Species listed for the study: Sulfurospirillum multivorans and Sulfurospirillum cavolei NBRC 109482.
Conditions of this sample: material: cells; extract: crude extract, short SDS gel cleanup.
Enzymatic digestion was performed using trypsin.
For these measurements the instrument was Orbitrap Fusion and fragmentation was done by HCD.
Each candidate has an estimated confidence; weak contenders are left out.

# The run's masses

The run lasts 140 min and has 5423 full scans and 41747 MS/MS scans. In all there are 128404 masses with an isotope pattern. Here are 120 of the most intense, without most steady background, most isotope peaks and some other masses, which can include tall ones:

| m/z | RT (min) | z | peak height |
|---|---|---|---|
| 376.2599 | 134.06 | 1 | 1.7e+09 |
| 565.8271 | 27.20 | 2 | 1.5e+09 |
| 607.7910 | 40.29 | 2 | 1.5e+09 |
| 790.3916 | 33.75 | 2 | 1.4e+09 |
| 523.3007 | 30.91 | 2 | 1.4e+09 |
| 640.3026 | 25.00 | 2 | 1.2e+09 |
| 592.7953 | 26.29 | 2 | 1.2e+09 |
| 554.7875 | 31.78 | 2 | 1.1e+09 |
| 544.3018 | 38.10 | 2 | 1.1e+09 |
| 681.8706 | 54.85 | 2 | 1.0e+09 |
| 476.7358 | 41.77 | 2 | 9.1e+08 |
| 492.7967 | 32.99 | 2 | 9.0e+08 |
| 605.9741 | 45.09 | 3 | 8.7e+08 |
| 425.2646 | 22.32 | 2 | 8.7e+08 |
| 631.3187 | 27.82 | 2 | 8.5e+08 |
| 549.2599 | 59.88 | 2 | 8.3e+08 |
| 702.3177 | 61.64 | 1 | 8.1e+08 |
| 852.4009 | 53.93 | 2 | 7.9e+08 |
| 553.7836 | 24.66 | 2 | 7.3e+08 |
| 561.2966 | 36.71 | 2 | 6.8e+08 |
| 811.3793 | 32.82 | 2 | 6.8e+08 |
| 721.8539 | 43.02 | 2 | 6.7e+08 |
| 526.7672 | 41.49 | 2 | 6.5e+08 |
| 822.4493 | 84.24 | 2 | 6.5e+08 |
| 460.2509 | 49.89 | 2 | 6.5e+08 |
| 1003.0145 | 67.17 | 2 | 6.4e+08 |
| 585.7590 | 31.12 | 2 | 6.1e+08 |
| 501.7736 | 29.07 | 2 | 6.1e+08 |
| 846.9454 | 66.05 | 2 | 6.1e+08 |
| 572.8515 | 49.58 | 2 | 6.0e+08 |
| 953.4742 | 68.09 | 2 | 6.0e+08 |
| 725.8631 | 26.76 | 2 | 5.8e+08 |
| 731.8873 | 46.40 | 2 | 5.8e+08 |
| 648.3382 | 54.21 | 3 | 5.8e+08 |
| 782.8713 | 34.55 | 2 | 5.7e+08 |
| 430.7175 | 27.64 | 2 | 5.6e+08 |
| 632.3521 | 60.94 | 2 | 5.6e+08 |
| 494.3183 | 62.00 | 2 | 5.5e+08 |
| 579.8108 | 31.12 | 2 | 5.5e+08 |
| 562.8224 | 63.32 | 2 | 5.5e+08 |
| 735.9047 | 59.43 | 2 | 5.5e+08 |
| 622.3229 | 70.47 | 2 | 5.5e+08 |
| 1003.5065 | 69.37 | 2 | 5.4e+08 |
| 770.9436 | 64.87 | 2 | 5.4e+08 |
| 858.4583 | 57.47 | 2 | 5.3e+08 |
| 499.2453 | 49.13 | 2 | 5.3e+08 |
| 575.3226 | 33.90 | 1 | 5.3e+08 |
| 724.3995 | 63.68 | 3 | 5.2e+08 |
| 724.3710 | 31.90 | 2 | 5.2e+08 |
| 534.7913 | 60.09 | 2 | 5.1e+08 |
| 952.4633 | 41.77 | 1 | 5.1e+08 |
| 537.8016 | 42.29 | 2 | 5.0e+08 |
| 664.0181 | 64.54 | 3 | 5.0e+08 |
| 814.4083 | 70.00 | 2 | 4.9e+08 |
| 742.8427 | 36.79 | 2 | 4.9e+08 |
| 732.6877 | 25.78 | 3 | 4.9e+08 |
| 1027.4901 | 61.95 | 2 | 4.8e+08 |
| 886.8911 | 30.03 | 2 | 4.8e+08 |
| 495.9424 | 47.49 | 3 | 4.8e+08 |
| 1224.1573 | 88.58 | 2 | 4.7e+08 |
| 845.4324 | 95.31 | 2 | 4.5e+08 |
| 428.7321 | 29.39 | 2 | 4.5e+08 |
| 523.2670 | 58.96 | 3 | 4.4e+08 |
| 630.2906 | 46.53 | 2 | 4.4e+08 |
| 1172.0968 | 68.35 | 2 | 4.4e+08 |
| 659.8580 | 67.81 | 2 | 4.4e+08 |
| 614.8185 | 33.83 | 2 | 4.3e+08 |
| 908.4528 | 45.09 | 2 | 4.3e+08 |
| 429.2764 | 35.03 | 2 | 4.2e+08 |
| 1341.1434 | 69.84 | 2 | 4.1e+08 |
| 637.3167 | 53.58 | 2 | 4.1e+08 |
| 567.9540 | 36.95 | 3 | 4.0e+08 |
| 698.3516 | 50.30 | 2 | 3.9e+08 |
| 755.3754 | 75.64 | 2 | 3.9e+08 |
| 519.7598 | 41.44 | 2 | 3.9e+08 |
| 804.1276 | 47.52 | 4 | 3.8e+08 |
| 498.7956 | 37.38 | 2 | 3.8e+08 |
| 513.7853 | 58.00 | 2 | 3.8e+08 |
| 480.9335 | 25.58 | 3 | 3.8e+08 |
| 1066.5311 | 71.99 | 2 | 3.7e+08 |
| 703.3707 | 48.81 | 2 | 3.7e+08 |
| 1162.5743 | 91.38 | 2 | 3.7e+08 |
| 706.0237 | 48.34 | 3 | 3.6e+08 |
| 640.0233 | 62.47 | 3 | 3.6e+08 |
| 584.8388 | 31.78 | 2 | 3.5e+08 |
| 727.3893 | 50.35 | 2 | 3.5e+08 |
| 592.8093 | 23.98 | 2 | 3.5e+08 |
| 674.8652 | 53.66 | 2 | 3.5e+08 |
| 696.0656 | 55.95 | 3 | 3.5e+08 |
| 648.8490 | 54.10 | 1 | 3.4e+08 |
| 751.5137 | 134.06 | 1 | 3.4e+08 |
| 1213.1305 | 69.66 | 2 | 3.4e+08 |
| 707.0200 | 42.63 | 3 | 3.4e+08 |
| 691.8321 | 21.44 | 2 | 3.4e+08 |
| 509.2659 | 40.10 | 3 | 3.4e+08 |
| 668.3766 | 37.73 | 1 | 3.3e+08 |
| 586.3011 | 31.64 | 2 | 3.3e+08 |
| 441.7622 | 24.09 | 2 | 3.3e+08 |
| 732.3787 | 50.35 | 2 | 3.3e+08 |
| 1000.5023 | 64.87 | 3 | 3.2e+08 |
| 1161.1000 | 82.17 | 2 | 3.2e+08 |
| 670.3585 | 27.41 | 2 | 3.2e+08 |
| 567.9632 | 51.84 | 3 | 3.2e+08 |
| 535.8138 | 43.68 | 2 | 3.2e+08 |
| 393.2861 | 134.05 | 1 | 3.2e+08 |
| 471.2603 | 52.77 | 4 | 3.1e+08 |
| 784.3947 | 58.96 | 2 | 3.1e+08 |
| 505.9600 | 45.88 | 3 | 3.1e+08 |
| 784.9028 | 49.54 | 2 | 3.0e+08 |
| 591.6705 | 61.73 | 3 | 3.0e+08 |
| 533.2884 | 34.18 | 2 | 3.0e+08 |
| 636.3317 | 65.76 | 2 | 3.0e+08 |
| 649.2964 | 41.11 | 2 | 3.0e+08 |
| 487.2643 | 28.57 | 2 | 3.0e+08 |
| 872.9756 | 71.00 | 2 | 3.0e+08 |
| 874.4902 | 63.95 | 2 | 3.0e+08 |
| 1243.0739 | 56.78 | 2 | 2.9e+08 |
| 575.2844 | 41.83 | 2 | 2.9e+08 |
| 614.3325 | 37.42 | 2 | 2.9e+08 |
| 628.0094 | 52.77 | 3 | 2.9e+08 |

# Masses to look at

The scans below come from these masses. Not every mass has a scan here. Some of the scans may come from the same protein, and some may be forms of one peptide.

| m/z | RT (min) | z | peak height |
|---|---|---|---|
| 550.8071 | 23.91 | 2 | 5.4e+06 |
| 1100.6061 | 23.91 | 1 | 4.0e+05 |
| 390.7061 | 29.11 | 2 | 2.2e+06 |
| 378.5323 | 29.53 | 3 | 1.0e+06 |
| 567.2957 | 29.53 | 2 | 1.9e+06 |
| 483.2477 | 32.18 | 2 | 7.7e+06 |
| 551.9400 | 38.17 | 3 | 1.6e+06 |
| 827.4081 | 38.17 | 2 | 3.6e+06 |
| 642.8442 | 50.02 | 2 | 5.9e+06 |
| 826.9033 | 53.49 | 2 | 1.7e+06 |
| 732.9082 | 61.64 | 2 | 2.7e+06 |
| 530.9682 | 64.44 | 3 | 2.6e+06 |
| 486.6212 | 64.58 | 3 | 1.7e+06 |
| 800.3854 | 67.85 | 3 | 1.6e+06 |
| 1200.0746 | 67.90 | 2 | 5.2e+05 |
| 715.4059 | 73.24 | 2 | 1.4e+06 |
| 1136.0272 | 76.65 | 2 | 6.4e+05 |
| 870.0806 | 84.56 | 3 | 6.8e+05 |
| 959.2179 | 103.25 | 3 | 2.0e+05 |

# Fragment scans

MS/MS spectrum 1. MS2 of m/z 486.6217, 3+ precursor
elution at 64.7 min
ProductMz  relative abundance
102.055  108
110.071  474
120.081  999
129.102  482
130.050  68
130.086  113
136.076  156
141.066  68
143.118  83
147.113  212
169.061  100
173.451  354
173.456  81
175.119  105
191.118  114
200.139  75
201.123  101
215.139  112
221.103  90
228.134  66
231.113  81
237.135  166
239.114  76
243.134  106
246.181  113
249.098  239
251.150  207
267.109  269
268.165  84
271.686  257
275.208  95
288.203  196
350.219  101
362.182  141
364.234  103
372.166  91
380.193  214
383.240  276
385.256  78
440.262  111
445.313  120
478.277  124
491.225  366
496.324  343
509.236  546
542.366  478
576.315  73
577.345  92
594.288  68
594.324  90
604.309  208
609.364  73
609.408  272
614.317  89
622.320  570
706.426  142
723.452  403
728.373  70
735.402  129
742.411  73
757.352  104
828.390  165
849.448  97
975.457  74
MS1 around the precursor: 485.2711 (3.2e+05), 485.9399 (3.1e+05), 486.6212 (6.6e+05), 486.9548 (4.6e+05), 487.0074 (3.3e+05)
Best candidate: EHLEILNLLHVK, probability 0.99
Peak annotations: b5 at 622.32, b4 at 509.24, y1-18 at 129.10, H immonium at 110.07, y6 at 723.45, b4-18 at 491.23, y4 at 496.32, y3 at 383.24, y5 at 609.41, b2 at 267.11, b2-18 at 249.10, b3 at 380.19, y1 at 147.11, b5-18 at 604.31, internal-HL at 251.15, internal-HV at 237.14, y6-17 at 706.43, b3-18 at 362.18, b6 at 735.40, internal-NLLH at 478.28, y2 at 246.18, y1-17 at 130.09, internal-LE-28 at 215.14, a1 at 102.06, internal-LE at 243.13, internal-LLH at 364.23, internal-LHV at 350.22, b7 at 849.45, a5 at 594.32, a2 at 239.11, internal-LN-28 at 200.14, internal-LN at 228.13

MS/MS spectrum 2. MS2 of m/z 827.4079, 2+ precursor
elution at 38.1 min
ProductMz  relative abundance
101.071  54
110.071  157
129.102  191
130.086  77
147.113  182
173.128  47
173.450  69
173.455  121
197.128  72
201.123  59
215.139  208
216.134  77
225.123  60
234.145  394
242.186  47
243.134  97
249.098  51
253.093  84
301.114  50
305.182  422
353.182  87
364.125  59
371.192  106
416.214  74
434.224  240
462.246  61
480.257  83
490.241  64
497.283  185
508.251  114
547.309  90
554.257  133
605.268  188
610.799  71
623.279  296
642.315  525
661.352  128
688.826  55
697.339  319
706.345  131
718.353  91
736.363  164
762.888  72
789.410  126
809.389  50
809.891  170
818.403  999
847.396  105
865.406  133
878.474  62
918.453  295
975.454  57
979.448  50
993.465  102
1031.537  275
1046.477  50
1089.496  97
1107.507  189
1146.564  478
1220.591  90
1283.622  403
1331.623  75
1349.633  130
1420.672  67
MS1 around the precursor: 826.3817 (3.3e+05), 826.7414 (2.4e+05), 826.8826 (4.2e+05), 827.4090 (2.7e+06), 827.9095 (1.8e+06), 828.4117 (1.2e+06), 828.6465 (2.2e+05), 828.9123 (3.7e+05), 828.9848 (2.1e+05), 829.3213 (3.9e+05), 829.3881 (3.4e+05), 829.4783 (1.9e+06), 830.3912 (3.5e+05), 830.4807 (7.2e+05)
Best candidate: EIQHDIEQNLEASK, probability 0.99
Peak annotations: precursor-18(2+) at 818.40, y11(2+) at 642.32, y10 at 1146.56, y3 at 305.18, y11 at 1283.62, y2 at 234.15, y12-18(2+) at 697.34, b5 at 623.28, y8 at 918.45, y9 at 1031.54, y4 at 434.22, a2 at 215.14, y1-18 at 129.10, b9 at 1107.51, b5-18 at 605.27, y1 at 147.11, b6 at 736.36, H immonium at 110.07, b9(2+) at 554.26, b7 at 865.41, y12(2+) at 706.35, b11 at 1349.63, y6 at 661.35, y7 at 789.41, b4 at 508.25, b3 at 371.19, b7-18 at 847.40, b8 at 993.47, b9-18 at 1089.50, b2 at 243.13, b6-18 at 718.35, b10 at 1220.59, y5 at 547.31, b3-18 at 353.18, internal-HD at 253.09, a4 at 480.26, y1-17 at 130.09, y2-18 at 216.13, b11-18 at 1331.62, y4-18 at 416.21, y13(2+) at 762.89, b10(2+) at 610.80, b12 at 1420.67, b4-18 at 490.24, b2-18 at 225.12, b8-18 at 975.45, Q immonium at 101.07

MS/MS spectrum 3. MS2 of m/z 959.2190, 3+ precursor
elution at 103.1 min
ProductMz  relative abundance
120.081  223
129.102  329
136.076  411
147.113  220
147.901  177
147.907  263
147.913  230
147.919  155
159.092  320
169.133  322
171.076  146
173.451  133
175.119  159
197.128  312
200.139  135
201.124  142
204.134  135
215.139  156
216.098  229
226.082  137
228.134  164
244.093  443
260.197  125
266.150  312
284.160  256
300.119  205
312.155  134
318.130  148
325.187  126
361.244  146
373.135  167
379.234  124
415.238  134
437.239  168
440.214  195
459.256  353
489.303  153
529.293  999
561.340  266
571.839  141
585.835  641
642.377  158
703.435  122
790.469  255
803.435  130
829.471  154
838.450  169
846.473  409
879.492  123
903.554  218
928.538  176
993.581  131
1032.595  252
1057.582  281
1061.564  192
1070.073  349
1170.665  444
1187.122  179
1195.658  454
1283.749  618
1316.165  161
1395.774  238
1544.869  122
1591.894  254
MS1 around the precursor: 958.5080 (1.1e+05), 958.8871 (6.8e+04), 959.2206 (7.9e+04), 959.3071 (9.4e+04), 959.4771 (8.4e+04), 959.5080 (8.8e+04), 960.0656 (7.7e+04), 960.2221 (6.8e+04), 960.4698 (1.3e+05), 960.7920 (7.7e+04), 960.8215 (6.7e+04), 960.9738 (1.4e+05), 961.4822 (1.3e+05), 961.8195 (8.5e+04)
Best candidate: TLHNLHLVEIIPVSIYELSTIQTLK via the M+1 peak, probability 0.99
Peak annotations: b9(2+) at 529.29, b10(2+) at 585.84, b11 at 1283.75, y10 at 1195.66, b10 at 1170.67, Y immonium at 136.08, y1-18 at 129.10, internal-PVS-18 at 266.15, b2-18 at 197.13, b9 at 1057.58, internal-PVS at 284.16, y7 at 790.47, y14 at 1591.89, y9 at 1032.60, y12 at 1395.77, y1 at 147.11, y8 at 903.55, b8 at 928.54, internal-NL at 228.13, b11(2+) at 642.38, b2 at 215.14, b7 at 829.47, y4 at 489.30, y3 at 361.24, internal-SI at 201.12, internal-NL-28 at 200.14, b7(2+) at 415.24, y2 at 260.20, y6 at 703.44

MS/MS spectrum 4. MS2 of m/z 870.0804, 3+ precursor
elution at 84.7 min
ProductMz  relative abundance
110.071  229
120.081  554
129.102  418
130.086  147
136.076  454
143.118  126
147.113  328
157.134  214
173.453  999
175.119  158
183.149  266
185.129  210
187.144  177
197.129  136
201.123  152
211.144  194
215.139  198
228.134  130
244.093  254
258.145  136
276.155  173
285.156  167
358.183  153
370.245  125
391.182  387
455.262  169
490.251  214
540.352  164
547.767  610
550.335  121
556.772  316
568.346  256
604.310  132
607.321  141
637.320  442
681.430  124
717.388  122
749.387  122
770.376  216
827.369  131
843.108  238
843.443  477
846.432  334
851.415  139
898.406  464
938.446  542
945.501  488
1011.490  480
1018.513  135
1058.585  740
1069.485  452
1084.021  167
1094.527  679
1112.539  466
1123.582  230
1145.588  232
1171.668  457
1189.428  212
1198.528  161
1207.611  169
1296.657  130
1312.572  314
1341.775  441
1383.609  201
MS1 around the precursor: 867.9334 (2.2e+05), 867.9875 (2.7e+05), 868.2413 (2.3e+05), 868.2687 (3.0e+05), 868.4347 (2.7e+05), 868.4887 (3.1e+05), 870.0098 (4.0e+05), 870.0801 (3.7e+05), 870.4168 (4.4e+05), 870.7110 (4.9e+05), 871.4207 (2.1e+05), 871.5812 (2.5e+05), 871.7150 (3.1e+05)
Best candidate: FGLNHEEAITIANEMSDVFVDEK, probability 0.99
Peak annotations: b10-18 at 1094.53, b10-18(2+) at 547.77, F immonium at 120.08, y8 at 938.45, b9 at 1011.49, b10 at 1112.54, b8 at 898.41, y9 at 1069.49, y5 at 637.32, y1-18 at 129.10, y3 at 391.18, y1 at 147.11, b10(2+) at 556.77, y11 at 1312.57, internal-NE at 244.09, H immonium at 110.07, b14(2+) at 770.38, y4 at 490.25, internal-AI-28 at 157.13, internal-AI at 185.13, y12 at 1383.61, internal-IT at 215.14, internal-IT-28 at 187.14, y2 at 276.16, b11-18 at 1207.61, internal-GLN at 285.16, y10 at 1198.53, y1-17 at 130.09, y7 at 851.42, y2-18 at 258.15, internal-IT-18 at 197.13, b11-18(2+) at 604.31, b7 at 827.37, b12 at 1296.66, internal-LN at 228.13

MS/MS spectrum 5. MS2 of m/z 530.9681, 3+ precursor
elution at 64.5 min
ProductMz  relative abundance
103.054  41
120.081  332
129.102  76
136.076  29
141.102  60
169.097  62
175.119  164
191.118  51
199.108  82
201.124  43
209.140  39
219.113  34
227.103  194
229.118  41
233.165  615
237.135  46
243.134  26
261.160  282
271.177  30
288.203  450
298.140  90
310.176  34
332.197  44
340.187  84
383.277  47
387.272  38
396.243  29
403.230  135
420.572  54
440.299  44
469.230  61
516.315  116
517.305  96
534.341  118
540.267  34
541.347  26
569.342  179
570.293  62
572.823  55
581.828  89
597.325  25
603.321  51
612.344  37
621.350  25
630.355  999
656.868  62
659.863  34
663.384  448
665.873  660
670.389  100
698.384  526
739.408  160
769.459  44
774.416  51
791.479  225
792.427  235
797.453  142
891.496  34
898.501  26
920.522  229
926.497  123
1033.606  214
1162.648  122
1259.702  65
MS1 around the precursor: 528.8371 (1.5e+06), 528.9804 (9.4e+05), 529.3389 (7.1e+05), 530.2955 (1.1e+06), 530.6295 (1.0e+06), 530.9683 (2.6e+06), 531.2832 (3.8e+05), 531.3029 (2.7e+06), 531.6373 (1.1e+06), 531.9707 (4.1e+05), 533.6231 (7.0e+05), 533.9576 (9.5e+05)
Best candidate: LFAPELEKEFVIR, probability 0.99
Peak annotations: y10(2+) at 630.36, y11(2+) at 665.87, a2 at 233.17, y2 at 288.20, y5 at 663.38, F immonium at 120.08, b2 at 261.16, y7 at 920.52, y6 at 791.48, y8 at 1033.61, internal-PE at 227.10, y1 at 175.12, y12(2+) at 739.41, y9 at 1162.65, y4 at 534.34, y8(2+) at 517.31, internal-APE at 298.14, y9(2+) at 581.83, internal-PEL at 340.19, internal-PE-28 at 199.11, y10 at 1259.70, internal-AP at 169.10, y11-18(2+) at 656.87, internal-PELE at 469.23, internal-AP-28 at 141.10, y9-18(2+) at 572.82, y10(3+) at 420.57, internal-FA-28 at 191.12, b3 at 332.20, y3 at 387.27, internal-FA at 219.11, y2-17 at 271.18, y6(2+) at 396.24, internal-EL at 243.13, y10-18(2+) at 621.35, internal-PELEK at 597.33

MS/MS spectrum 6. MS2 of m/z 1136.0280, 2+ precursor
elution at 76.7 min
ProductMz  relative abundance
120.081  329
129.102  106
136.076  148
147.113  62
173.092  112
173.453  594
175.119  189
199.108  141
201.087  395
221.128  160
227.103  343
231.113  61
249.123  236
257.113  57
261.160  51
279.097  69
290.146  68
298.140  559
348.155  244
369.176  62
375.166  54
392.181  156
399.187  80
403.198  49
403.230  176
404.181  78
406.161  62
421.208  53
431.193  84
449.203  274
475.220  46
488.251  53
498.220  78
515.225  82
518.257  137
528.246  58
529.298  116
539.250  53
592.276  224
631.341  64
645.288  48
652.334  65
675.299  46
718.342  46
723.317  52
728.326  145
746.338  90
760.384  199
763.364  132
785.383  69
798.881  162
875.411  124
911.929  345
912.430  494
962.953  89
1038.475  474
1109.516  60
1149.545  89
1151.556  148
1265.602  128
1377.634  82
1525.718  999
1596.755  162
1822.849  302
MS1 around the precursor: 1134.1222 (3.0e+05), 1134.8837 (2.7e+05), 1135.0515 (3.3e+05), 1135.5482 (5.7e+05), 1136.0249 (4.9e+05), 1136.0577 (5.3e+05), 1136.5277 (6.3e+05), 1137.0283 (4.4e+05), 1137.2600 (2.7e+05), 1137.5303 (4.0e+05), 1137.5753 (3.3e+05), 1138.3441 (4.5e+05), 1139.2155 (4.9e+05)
Best candidate: AEFTPEAPYNIYDELDIDR, probability 0.99
Peak annotations: y12 at 1525.72, internal-PEA at 298.14, y15(2+)+i at 912.43, y8 at 1038.48, b2 at 201.09, y15(2+) at 911.93, internal-PE at 227.10, F immonium at 120.08, y15 at 1822.85, b4 at 449.20, b3 at 348.16, internal-FT at 249.12, y6 at 760.38, y1 at 175.12, y3 at 403.23, y13 at 1596.76, y13(2+) at 798.88, internal-FT-28 at 221.13, internal-IYD at 392.18, Y immonium at 136.08, y9 at 1151.56, b7-18 at 728.33, internal-TP at 199.11, y4 at 518.26, y12(2+) at 763.36, y10 at 1265.60, y7 at 875.41, a2 at 173.09, b7 at 746.34, b4-18 at 431.19, internal-TPEA at 399.19, internal-YD at 279.10, y2 at 290.15, y5 at 631.34, internal-FT-18 at 231.11, b5-18 at 528.25, internal-PYN at 375.17, internal-PYNI at 488.25, a4 at 421.21, internal-EFTP at 475.22, a7 at 718.34, b6 at 675.30

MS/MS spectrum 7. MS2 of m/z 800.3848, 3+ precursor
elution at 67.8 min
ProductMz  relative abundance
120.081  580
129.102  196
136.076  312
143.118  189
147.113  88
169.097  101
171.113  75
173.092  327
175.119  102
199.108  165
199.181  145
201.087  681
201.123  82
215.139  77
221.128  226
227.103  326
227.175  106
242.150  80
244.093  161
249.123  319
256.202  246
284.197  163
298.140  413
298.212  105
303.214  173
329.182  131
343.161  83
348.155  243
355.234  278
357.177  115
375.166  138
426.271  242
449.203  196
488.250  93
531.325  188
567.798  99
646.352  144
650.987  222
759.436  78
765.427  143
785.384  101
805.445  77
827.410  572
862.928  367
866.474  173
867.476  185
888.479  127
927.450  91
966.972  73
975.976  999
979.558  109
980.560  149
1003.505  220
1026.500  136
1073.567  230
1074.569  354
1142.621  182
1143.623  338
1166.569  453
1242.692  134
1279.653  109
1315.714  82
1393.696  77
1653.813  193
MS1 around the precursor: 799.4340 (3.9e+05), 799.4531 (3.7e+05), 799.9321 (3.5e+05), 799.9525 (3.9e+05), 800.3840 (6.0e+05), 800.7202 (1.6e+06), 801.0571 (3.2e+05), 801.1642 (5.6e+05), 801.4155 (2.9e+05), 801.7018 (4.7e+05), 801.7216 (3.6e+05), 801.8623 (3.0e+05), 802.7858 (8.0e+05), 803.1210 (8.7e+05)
Relative to scan 6, this peptide measures about 128.09 Da heavier. The peaks in common include that scan's b2, b3 and b4. Shifted by that mass: that scan's y1 to 303.21 (y2 here), y3 to 531.33 (y4 here), y4 to 646.35 (y5 here), y5 to 759.44 (y6 here), y6 to 888.48 (y7 here).
Best candidate: AEFTPEAPYNIYDELDIDRK, probability 0.99
Peak annotations: y16(2+) at 975.98, b2 at 201.09, F immonium at 120.08, y13(2+) at 827.41, y9 at 1166.57, internal-PEA at 298.14, y14(2+) at 862.93, a2 at 173.09, internal-PE at 227.10, internal-FT at 249.12, Y immonium at 136.08, b3 at 348.16, internal-FT-28 at 221.13, y8 at 1003.51, y1-18 at 129.10, b4 at 449.20, y13 at 1653.81, y4 at 531.33, y2 at 303.21, internal-TP at 199.11, y5 at 646.35, internal-PYN at 375.17, y17(2+) at 1026.50, y7 at 888.48, y10 at 1279.65, internal-AP at 169.10, internal-PYNI at 488.25, y15(2+) at 927.45, y1 at 147.11, y6 at 759.44, y11 at 1393.70, internal-TP-28 at 171.11, y16-18(2+) at 966.97

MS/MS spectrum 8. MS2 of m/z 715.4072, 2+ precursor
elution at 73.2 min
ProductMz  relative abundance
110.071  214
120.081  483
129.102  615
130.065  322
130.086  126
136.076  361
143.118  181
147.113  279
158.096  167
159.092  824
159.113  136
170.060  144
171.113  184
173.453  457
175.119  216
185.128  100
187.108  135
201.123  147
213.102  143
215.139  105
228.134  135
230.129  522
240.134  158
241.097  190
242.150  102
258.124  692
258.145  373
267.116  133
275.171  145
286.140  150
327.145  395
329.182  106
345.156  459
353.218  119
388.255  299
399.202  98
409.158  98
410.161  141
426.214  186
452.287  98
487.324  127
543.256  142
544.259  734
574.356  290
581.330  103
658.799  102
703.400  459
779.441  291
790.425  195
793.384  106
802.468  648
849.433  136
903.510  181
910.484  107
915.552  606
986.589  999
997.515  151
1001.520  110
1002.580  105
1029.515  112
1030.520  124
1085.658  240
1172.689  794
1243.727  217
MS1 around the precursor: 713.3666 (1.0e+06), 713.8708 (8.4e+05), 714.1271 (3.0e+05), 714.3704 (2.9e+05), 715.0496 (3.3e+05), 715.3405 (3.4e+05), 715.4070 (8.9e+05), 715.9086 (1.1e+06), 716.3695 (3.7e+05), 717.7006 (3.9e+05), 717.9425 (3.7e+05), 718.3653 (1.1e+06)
Best candidate: WASVALVESVLQK, probability 0.99
Peak annotations: y9 at 986.59, W immonium at 159.09, y11 at 1172.69, b2 at 258.12, y7 at 802.47, y1-18 at 129.10, y8 at 915.55, a2 at 230.13, b3 at 345.16, y6 at 703.40, b3-18 at 327.15, y2-17 at 258.15, y3 at 388.26, y5 at 574.36, y1 at 147.11, y10 at 1085.66, y12 at 1243.73, b4-18 at 426.21, internal-VA at 171.11, internal-VA-28 at 143.12, y2 at 275.17, internal-SV-28 at 159.11, internal-SV at 187.11, y4 at 487.32, y1-17 at 130.09, internal-ASVA at 329.18, internal-LQ at 242.15, internal-AL at 185.13

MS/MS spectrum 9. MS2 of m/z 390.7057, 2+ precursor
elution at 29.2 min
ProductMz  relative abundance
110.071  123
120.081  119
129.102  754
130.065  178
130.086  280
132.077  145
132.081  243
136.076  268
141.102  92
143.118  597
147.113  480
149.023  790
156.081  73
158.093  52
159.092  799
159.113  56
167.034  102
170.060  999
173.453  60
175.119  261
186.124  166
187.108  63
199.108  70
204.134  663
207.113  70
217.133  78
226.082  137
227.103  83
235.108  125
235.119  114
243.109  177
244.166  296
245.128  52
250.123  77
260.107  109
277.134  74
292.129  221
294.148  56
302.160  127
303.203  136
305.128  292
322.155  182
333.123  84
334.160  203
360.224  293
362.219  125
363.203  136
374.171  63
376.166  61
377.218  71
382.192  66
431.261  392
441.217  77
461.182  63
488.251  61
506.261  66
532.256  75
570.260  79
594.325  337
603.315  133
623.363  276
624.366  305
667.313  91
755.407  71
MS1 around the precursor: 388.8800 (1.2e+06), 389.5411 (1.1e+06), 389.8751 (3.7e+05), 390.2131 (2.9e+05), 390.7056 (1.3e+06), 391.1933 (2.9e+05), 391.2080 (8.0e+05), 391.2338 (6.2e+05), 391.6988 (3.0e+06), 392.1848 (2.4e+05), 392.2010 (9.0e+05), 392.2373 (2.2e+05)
Best candidate: WYAGVGK, probability 0.99
Peak annotations: W immonium at 159.09, y1-18 at 129.10, y2 at 204.13, y1 at 147.11, y5 at 431.26, y6 at 594.33, y4 at 360.22, y1-17 at 130.09, Y immonium at 136.08, internal-YAG at 292.13, a2 at 322.16, y2-18 at 186.12, y3 at 303.20, precursor-17(2+) at 382.19, y2-17 at 187.11

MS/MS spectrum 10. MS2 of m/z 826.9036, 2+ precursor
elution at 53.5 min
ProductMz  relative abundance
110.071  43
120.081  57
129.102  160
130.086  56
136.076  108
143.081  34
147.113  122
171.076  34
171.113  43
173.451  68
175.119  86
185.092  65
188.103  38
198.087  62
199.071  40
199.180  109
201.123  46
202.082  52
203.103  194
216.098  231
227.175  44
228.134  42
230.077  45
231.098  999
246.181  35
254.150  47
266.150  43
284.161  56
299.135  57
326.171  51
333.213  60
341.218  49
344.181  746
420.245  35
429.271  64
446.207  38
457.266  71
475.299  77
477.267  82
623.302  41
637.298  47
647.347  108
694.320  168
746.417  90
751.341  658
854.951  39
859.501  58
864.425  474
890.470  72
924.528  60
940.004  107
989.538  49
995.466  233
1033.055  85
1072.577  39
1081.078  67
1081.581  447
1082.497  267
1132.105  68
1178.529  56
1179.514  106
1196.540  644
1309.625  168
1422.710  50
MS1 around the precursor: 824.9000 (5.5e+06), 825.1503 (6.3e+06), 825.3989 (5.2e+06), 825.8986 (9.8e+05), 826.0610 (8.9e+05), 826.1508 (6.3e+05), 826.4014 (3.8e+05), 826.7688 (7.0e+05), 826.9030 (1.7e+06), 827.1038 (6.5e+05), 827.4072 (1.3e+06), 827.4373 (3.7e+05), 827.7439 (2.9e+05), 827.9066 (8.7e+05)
Best candidate: TELINSMLGGC[Carbamidomethyl]GSSVK, probability 0.99
Peak annotations: b2 at 231.10, b3 at 344.18, y8 at 751.34, y12 at 1196.54, y9 at 864.43, y11 at 1082.50, y10 at 995.47, a2 at 203.10, y7 at 694.32, y13 at 1309.63, y1-18 at 129.10, y1 at 147.11, internal-LI-28 at 199.18, y12-17 at 1179.51, y5 at 477.27, b4 at 457.27, a4 at 429.27, y3 at 333.21, y1-17 at 130.09, y12-18 at 1178.53, internal-NS at 202.08, b3-18 at 326.17, y14 at 1422.71, internal-LIN at 341.22, y6 at 637.30, internal-LI at 227.18, internal-LG at 171.11, internal-IN at 228.13, internal-INSM at 446.21, y4 at 420.25, y2 at 246.18

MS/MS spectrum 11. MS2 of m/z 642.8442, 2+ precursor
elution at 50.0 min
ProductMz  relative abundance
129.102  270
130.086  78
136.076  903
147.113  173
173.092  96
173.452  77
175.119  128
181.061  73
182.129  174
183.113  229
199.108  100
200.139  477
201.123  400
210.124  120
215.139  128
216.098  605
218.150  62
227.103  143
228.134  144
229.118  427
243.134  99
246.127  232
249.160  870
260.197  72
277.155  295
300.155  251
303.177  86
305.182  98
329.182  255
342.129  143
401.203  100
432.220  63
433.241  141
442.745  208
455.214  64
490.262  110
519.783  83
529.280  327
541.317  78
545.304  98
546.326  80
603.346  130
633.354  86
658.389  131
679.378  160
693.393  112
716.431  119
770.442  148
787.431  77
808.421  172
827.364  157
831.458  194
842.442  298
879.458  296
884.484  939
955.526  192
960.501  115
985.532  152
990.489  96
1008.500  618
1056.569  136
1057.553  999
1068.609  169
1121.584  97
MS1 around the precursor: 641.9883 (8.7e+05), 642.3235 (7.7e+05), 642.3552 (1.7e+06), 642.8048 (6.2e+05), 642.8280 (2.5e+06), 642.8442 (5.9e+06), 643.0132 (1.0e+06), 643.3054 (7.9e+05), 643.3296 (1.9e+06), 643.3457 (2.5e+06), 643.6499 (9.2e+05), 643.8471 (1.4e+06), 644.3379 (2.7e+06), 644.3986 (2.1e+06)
Best candidate: DLATPEIIEQR, probability 0.99
Peak annotations: y7 at 884.48, b2 at 229.12, a2 at 201.12, b3 at 300.16, y7(2+) at 442.75, y8 at 985.53, y9 at 1056.57, y5 at 658.39, y1 at 175.12, b4 at 401.20, y4 at 545.30, y2 at 303.18, y9-18(2+) at 519.78, y6 at 787.43, y3 at 432.22

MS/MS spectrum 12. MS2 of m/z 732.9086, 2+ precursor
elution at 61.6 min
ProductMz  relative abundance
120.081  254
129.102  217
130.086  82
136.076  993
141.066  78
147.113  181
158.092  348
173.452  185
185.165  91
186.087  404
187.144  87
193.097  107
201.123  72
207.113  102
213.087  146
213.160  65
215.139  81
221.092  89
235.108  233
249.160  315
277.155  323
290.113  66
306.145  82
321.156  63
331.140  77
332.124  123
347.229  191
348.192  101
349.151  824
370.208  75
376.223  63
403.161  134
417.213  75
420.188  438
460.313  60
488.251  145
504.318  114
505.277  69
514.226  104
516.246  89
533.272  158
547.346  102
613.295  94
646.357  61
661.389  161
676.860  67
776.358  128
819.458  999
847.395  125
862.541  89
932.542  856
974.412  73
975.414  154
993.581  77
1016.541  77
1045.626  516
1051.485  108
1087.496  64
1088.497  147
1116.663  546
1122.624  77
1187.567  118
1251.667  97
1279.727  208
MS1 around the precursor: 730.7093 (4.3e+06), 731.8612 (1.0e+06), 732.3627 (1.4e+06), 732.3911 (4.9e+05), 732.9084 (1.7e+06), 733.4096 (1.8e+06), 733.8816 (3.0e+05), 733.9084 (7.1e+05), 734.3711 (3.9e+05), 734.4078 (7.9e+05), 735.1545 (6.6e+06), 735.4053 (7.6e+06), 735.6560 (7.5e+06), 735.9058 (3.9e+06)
Best candidate: NAYALLSANSLSLK, probability 0.99
Peak annotations: y8 at 819.46, Y immonium at 136.08, y9 at 932.54, b3 at 349.15, y11 at 1116.66, y10 at 1045.63, b4 at 420.19, b2 at 186.09, a2 at 158.09, internal-AY at 235.11, y1-18 at 129.10, y12 at 1279.73, y3 at 347.23, y1 at 147.11, y6 at 661.39, b5 at 533.27, b4-17 at 403.16, b3-17 at 332.12, y5 at 547.35, internal-AY-28 at 207.11, internal-YAL at 348.19, b5-17 at 516.25, y1-17 at 130.09, internal-AYA at 306.15, b3-18 at 331.14, internal-LS at 201.12, a5 at 505.28, a3 at 321.16, b6 at 646.36, y4 at 460.31

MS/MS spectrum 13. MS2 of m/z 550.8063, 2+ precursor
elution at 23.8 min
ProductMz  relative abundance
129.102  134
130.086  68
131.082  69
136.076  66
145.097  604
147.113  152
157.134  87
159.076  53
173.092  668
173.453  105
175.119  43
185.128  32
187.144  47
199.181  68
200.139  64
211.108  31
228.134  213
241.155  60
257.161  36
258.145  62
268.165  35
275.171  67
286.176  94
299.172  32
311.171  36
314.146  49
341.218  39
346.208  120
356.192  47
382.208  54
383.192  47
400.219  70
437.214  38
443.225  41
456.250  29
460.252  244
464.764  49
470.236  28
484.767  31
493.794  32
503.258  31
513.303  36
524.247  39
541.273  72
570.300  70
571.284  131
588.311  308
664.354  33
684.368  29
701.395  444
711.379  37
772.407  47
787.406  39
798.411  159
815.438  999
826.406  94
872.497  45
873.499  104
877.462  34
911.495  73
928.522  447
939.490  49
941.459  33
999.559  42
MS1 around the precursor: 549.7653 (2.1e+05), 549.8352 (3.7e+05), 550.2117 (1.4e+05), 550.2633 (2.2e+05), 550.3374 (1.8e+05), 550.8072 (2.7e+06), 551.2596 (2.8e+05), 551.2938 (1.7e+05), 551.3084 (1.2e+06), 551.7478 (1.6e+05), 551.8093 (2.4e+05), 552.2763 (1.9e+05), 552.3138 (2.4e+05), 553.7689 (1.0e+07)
Best candidate: TAINLQNAQK, probability 0.99
Peak annotations: y7 at 815.44, b2 at 173.09, a2 at 145.10, y8 at 928.52, y6 at 701.40, y5 at 588.31, y4 at 460.25, internal-IN at 228.13, y7-17 at 798.41, y1 at 147.11, y1-18 at 129.10, y5-17 at 571.28, y3 at 346.21, b3 at 286.18, internal-AI-28 at 157.13, y8-17 at 911.50, b4 at 400.22, y1-17 at 130.09, y2 at 275.17, internal-IN-28 at 200.14, y2-17 at 258.15, b4-18 at 382.21, y8(2+) at 464.76, internal-QNA at 314.15, internal-NLQ at 356.19, b4-17 at 383.19, y9 at 999.56, y4-17 at 443.23, internal-INL at 341.22, y2-18 at 257.16, b5 at 513.30, b3-18 at 268.17, internal-AIN at 299.17, internal-AI at 185.13, y8-17(2+) at 456.25, y6-17 at 684.37, internal-NLQN at 470.24

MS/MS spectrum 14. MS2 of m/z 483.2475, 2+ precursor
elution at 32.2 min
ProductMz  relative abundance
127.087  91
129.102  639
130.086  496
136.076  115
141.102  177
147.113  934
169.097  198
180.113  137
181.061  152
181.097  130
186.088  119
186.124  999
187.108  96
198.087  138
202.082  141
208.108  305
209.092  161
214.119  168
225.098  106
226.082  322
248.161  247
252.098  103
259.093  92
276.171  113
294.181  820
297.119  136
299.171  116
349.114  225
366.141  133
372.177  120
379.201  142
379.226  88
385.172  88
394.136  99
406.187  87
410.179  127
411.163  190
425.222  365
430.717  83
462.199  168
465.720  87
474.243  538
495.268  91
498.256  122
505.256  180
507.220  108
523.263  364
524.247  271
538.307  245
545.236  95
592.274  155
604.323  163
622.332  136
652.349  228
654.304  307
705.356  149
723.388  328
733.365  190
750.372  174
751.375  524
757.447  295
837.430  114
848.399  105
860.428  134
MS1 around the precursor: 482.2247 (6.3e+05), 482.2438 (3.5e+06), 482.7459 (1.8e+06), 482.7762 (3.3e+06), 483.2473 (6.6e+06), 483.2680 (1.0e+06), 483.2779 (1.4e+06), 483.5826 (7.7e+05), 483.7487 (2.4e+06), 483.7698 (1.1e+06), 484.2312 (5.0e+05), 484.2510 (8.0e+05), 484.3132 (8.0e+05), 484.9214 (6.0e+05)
Best candidate: QNANLMFK, probability 0.99
Peak annotations: y1 at 147.11, y2 at 294.18, y1-18 at 129.10, precursor-18(2+) at 474.24, y1-17 at 130.09, y3 at 425.22, b5-18 at 523.26, y6 at 723.39, b2-17 at 226.08, b6-18 at 654.30, b5-17 at 524.25, y4 at 538.31, y5 at 652.35, b4-17 at 411.16, b3-17 at 297.12, b4-18 at 410.18, internal-NA at 186.09, internal-ANL at 299.17, y7 at 837.43, y2-18 at 276.17, b2-18 at 225.10

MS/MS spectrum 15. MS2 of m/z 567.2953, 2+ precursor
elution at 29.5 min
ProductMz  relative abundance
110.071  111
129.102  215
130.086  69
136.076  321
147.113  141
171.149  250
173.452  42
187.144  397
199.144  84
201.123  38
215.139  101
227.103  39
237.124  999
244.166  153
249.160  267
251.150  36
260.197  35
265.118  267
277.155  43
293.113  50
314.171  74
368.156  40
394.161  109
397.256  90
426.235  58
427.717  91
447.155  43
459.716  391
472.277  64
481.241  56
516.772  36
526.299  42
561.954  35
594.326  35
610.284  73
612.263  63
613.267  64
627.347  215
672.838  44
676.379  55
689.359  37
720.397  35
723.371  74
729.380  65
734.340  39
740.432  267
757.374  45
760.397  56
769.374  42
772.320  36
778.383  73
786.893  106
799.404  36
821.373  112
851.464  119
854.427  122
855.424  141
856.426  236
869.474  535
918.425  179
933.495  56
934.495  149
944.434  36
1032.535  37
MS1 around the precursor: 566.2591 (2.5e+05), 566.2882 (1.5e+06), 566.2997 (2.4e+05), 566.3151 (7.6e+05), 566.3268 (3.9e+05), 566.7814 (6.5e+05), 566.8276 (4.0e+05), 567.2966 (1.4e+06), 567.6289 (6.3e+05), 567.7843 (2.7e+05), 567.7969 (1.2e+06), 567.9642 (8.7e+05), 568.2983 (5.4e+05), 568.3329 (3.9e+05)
Best candidate: TYEITEHLK, probability 0.99
Peak annotations: a2 at 237.12, y7 at 869.47, internal-IT-28 at 187.14, Y immonium at 136.08, b2 at 265.12, y6 at 740.43, y5 at 627.35, y1-18 at 129.10, y1 at 147.11, y7-18 at 851.46, H immonium at 110.07, b3 at 394.16, internal-IT at 215.14, y3 at 397.26, y1-17 at 130.09, y7-18(2+) at 426.24, internal-ITEH at 481.24, internal-YE at 293.11, y4 at 526.30, internal-TEH at 368.16, y8 at 1032.54, internal-HL at 251.15, y8(2+) at 516.77, y2 at 260.20

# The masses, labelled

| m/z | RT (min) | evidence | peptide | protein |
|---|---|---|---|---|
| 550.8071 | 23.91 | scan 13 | TAINLQNAQK | Selenocysteine-specific translation elongation factor (A0AA86E0T3) |
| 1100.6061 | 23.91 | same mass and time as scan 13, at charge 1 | TAINLQNAQK | Selenocysteine-specific translation elongation factor (A0AA86E0T3) |
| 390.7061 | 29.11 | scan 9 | WYAGVGK | Methyl-accepting chemotaxis protein (A0AA86ANC9) |
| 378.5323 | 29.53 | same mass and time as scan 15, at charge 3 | TYEITEHLK | Selenocysteine-specific translation elongation factor (A0AA86E0T3) |
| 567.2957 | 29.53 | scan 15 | TYEITEHLK | Selenocysteine-specific translation elongation factor (A0AA86E0T3) |
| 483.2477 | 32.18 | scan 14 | QNANLMFK | Methyl-accepting chemotaxis protein (A0AA86ANC9) |
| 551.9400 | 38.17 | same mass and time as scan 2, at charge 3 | EIQHDIEQNLEASK | Methyl-accepting chemotaxis protein (A0AA86ANC9) |
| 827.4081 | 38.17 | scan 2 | EIQHDIEQNLEASK | Methyl-accepting chemotaxis protein (A0AA86ANC9) |
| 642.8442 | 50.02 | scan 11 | DLATPEIIEQR | Selenocysteine-specific translation elongation factor (A0AA86E0T3) |
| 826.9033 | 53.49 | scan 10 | TELINSMLGGC[Carbamidomethyl]GSSVK | Methyl-accepting chemotaxis protein (A0AA86ANC9) |
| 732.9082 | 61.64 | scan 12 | NAYALLSANSLSLK | Selenocysteine-specific translation elongation factor (A0AA86E0T3) |
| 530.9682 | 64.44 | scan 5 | LFAPELEKEFVIR | Selenocysteine-specific translation elongation factor (A0AA86E0T3) |
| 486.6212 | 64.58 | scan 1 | EHLEILNLLHVK | Selenocysteine-specific translation elongation factor (A0AA86E0T3) |
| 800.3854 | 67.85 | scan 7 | AEFTPEAPYNIYDELDIDRK | Selenocysteine-specific translation elongation factor (A0AA86E0T3) |
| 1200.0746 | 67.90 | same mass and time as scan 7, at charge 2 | AEFTPEAPYNIYDELDIDRK | Selenocysteine-specific translation elongation factor (A0AA86E0T3) |
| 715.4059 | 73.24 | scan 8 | WASVALVESVLQK | Selenocysteine-specific translation elongation factor (A0AA86E0T3) |
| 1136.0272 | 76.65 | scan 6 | AEFTPEAPYNIYDELDIDR | Selenocysteine-specific translation elongation factor (A0AA86E0T3) |
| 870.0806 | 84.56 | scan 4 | FGLNHEEAITIANEMSDVFVDEK | Selenocysteine-specific translation elongation factor (A0AA86E0T3) |
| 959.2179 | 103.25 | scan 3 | TLHNLHLVEIIPVSIYELSTIQTLK via the M+1 peak | Selenocysteine-specific translation elongation factor (A0AA86E0T3) |

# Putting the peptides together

- Scans 1, 3, 4, 5, 6, 7, 8, 11, 12, 13 and 15: 11 peptides of Selenocysteine-specific translation elongation factor (SMUL_2909, A0AA86E0T3). These scans cover residues 96-107, 117-161, 210-222, 240-249, 394-416, 440-453, 456-468 and 507-526 of its 611 residues.
- Scans 2, 9, 10 and 14: 4 peptides of Methyl-accepting chemotaxis protein (SMUL_1352, A0AA86ANC9). These scans cover residues 55-84, 200-207 and 290-296 of its 367 residues.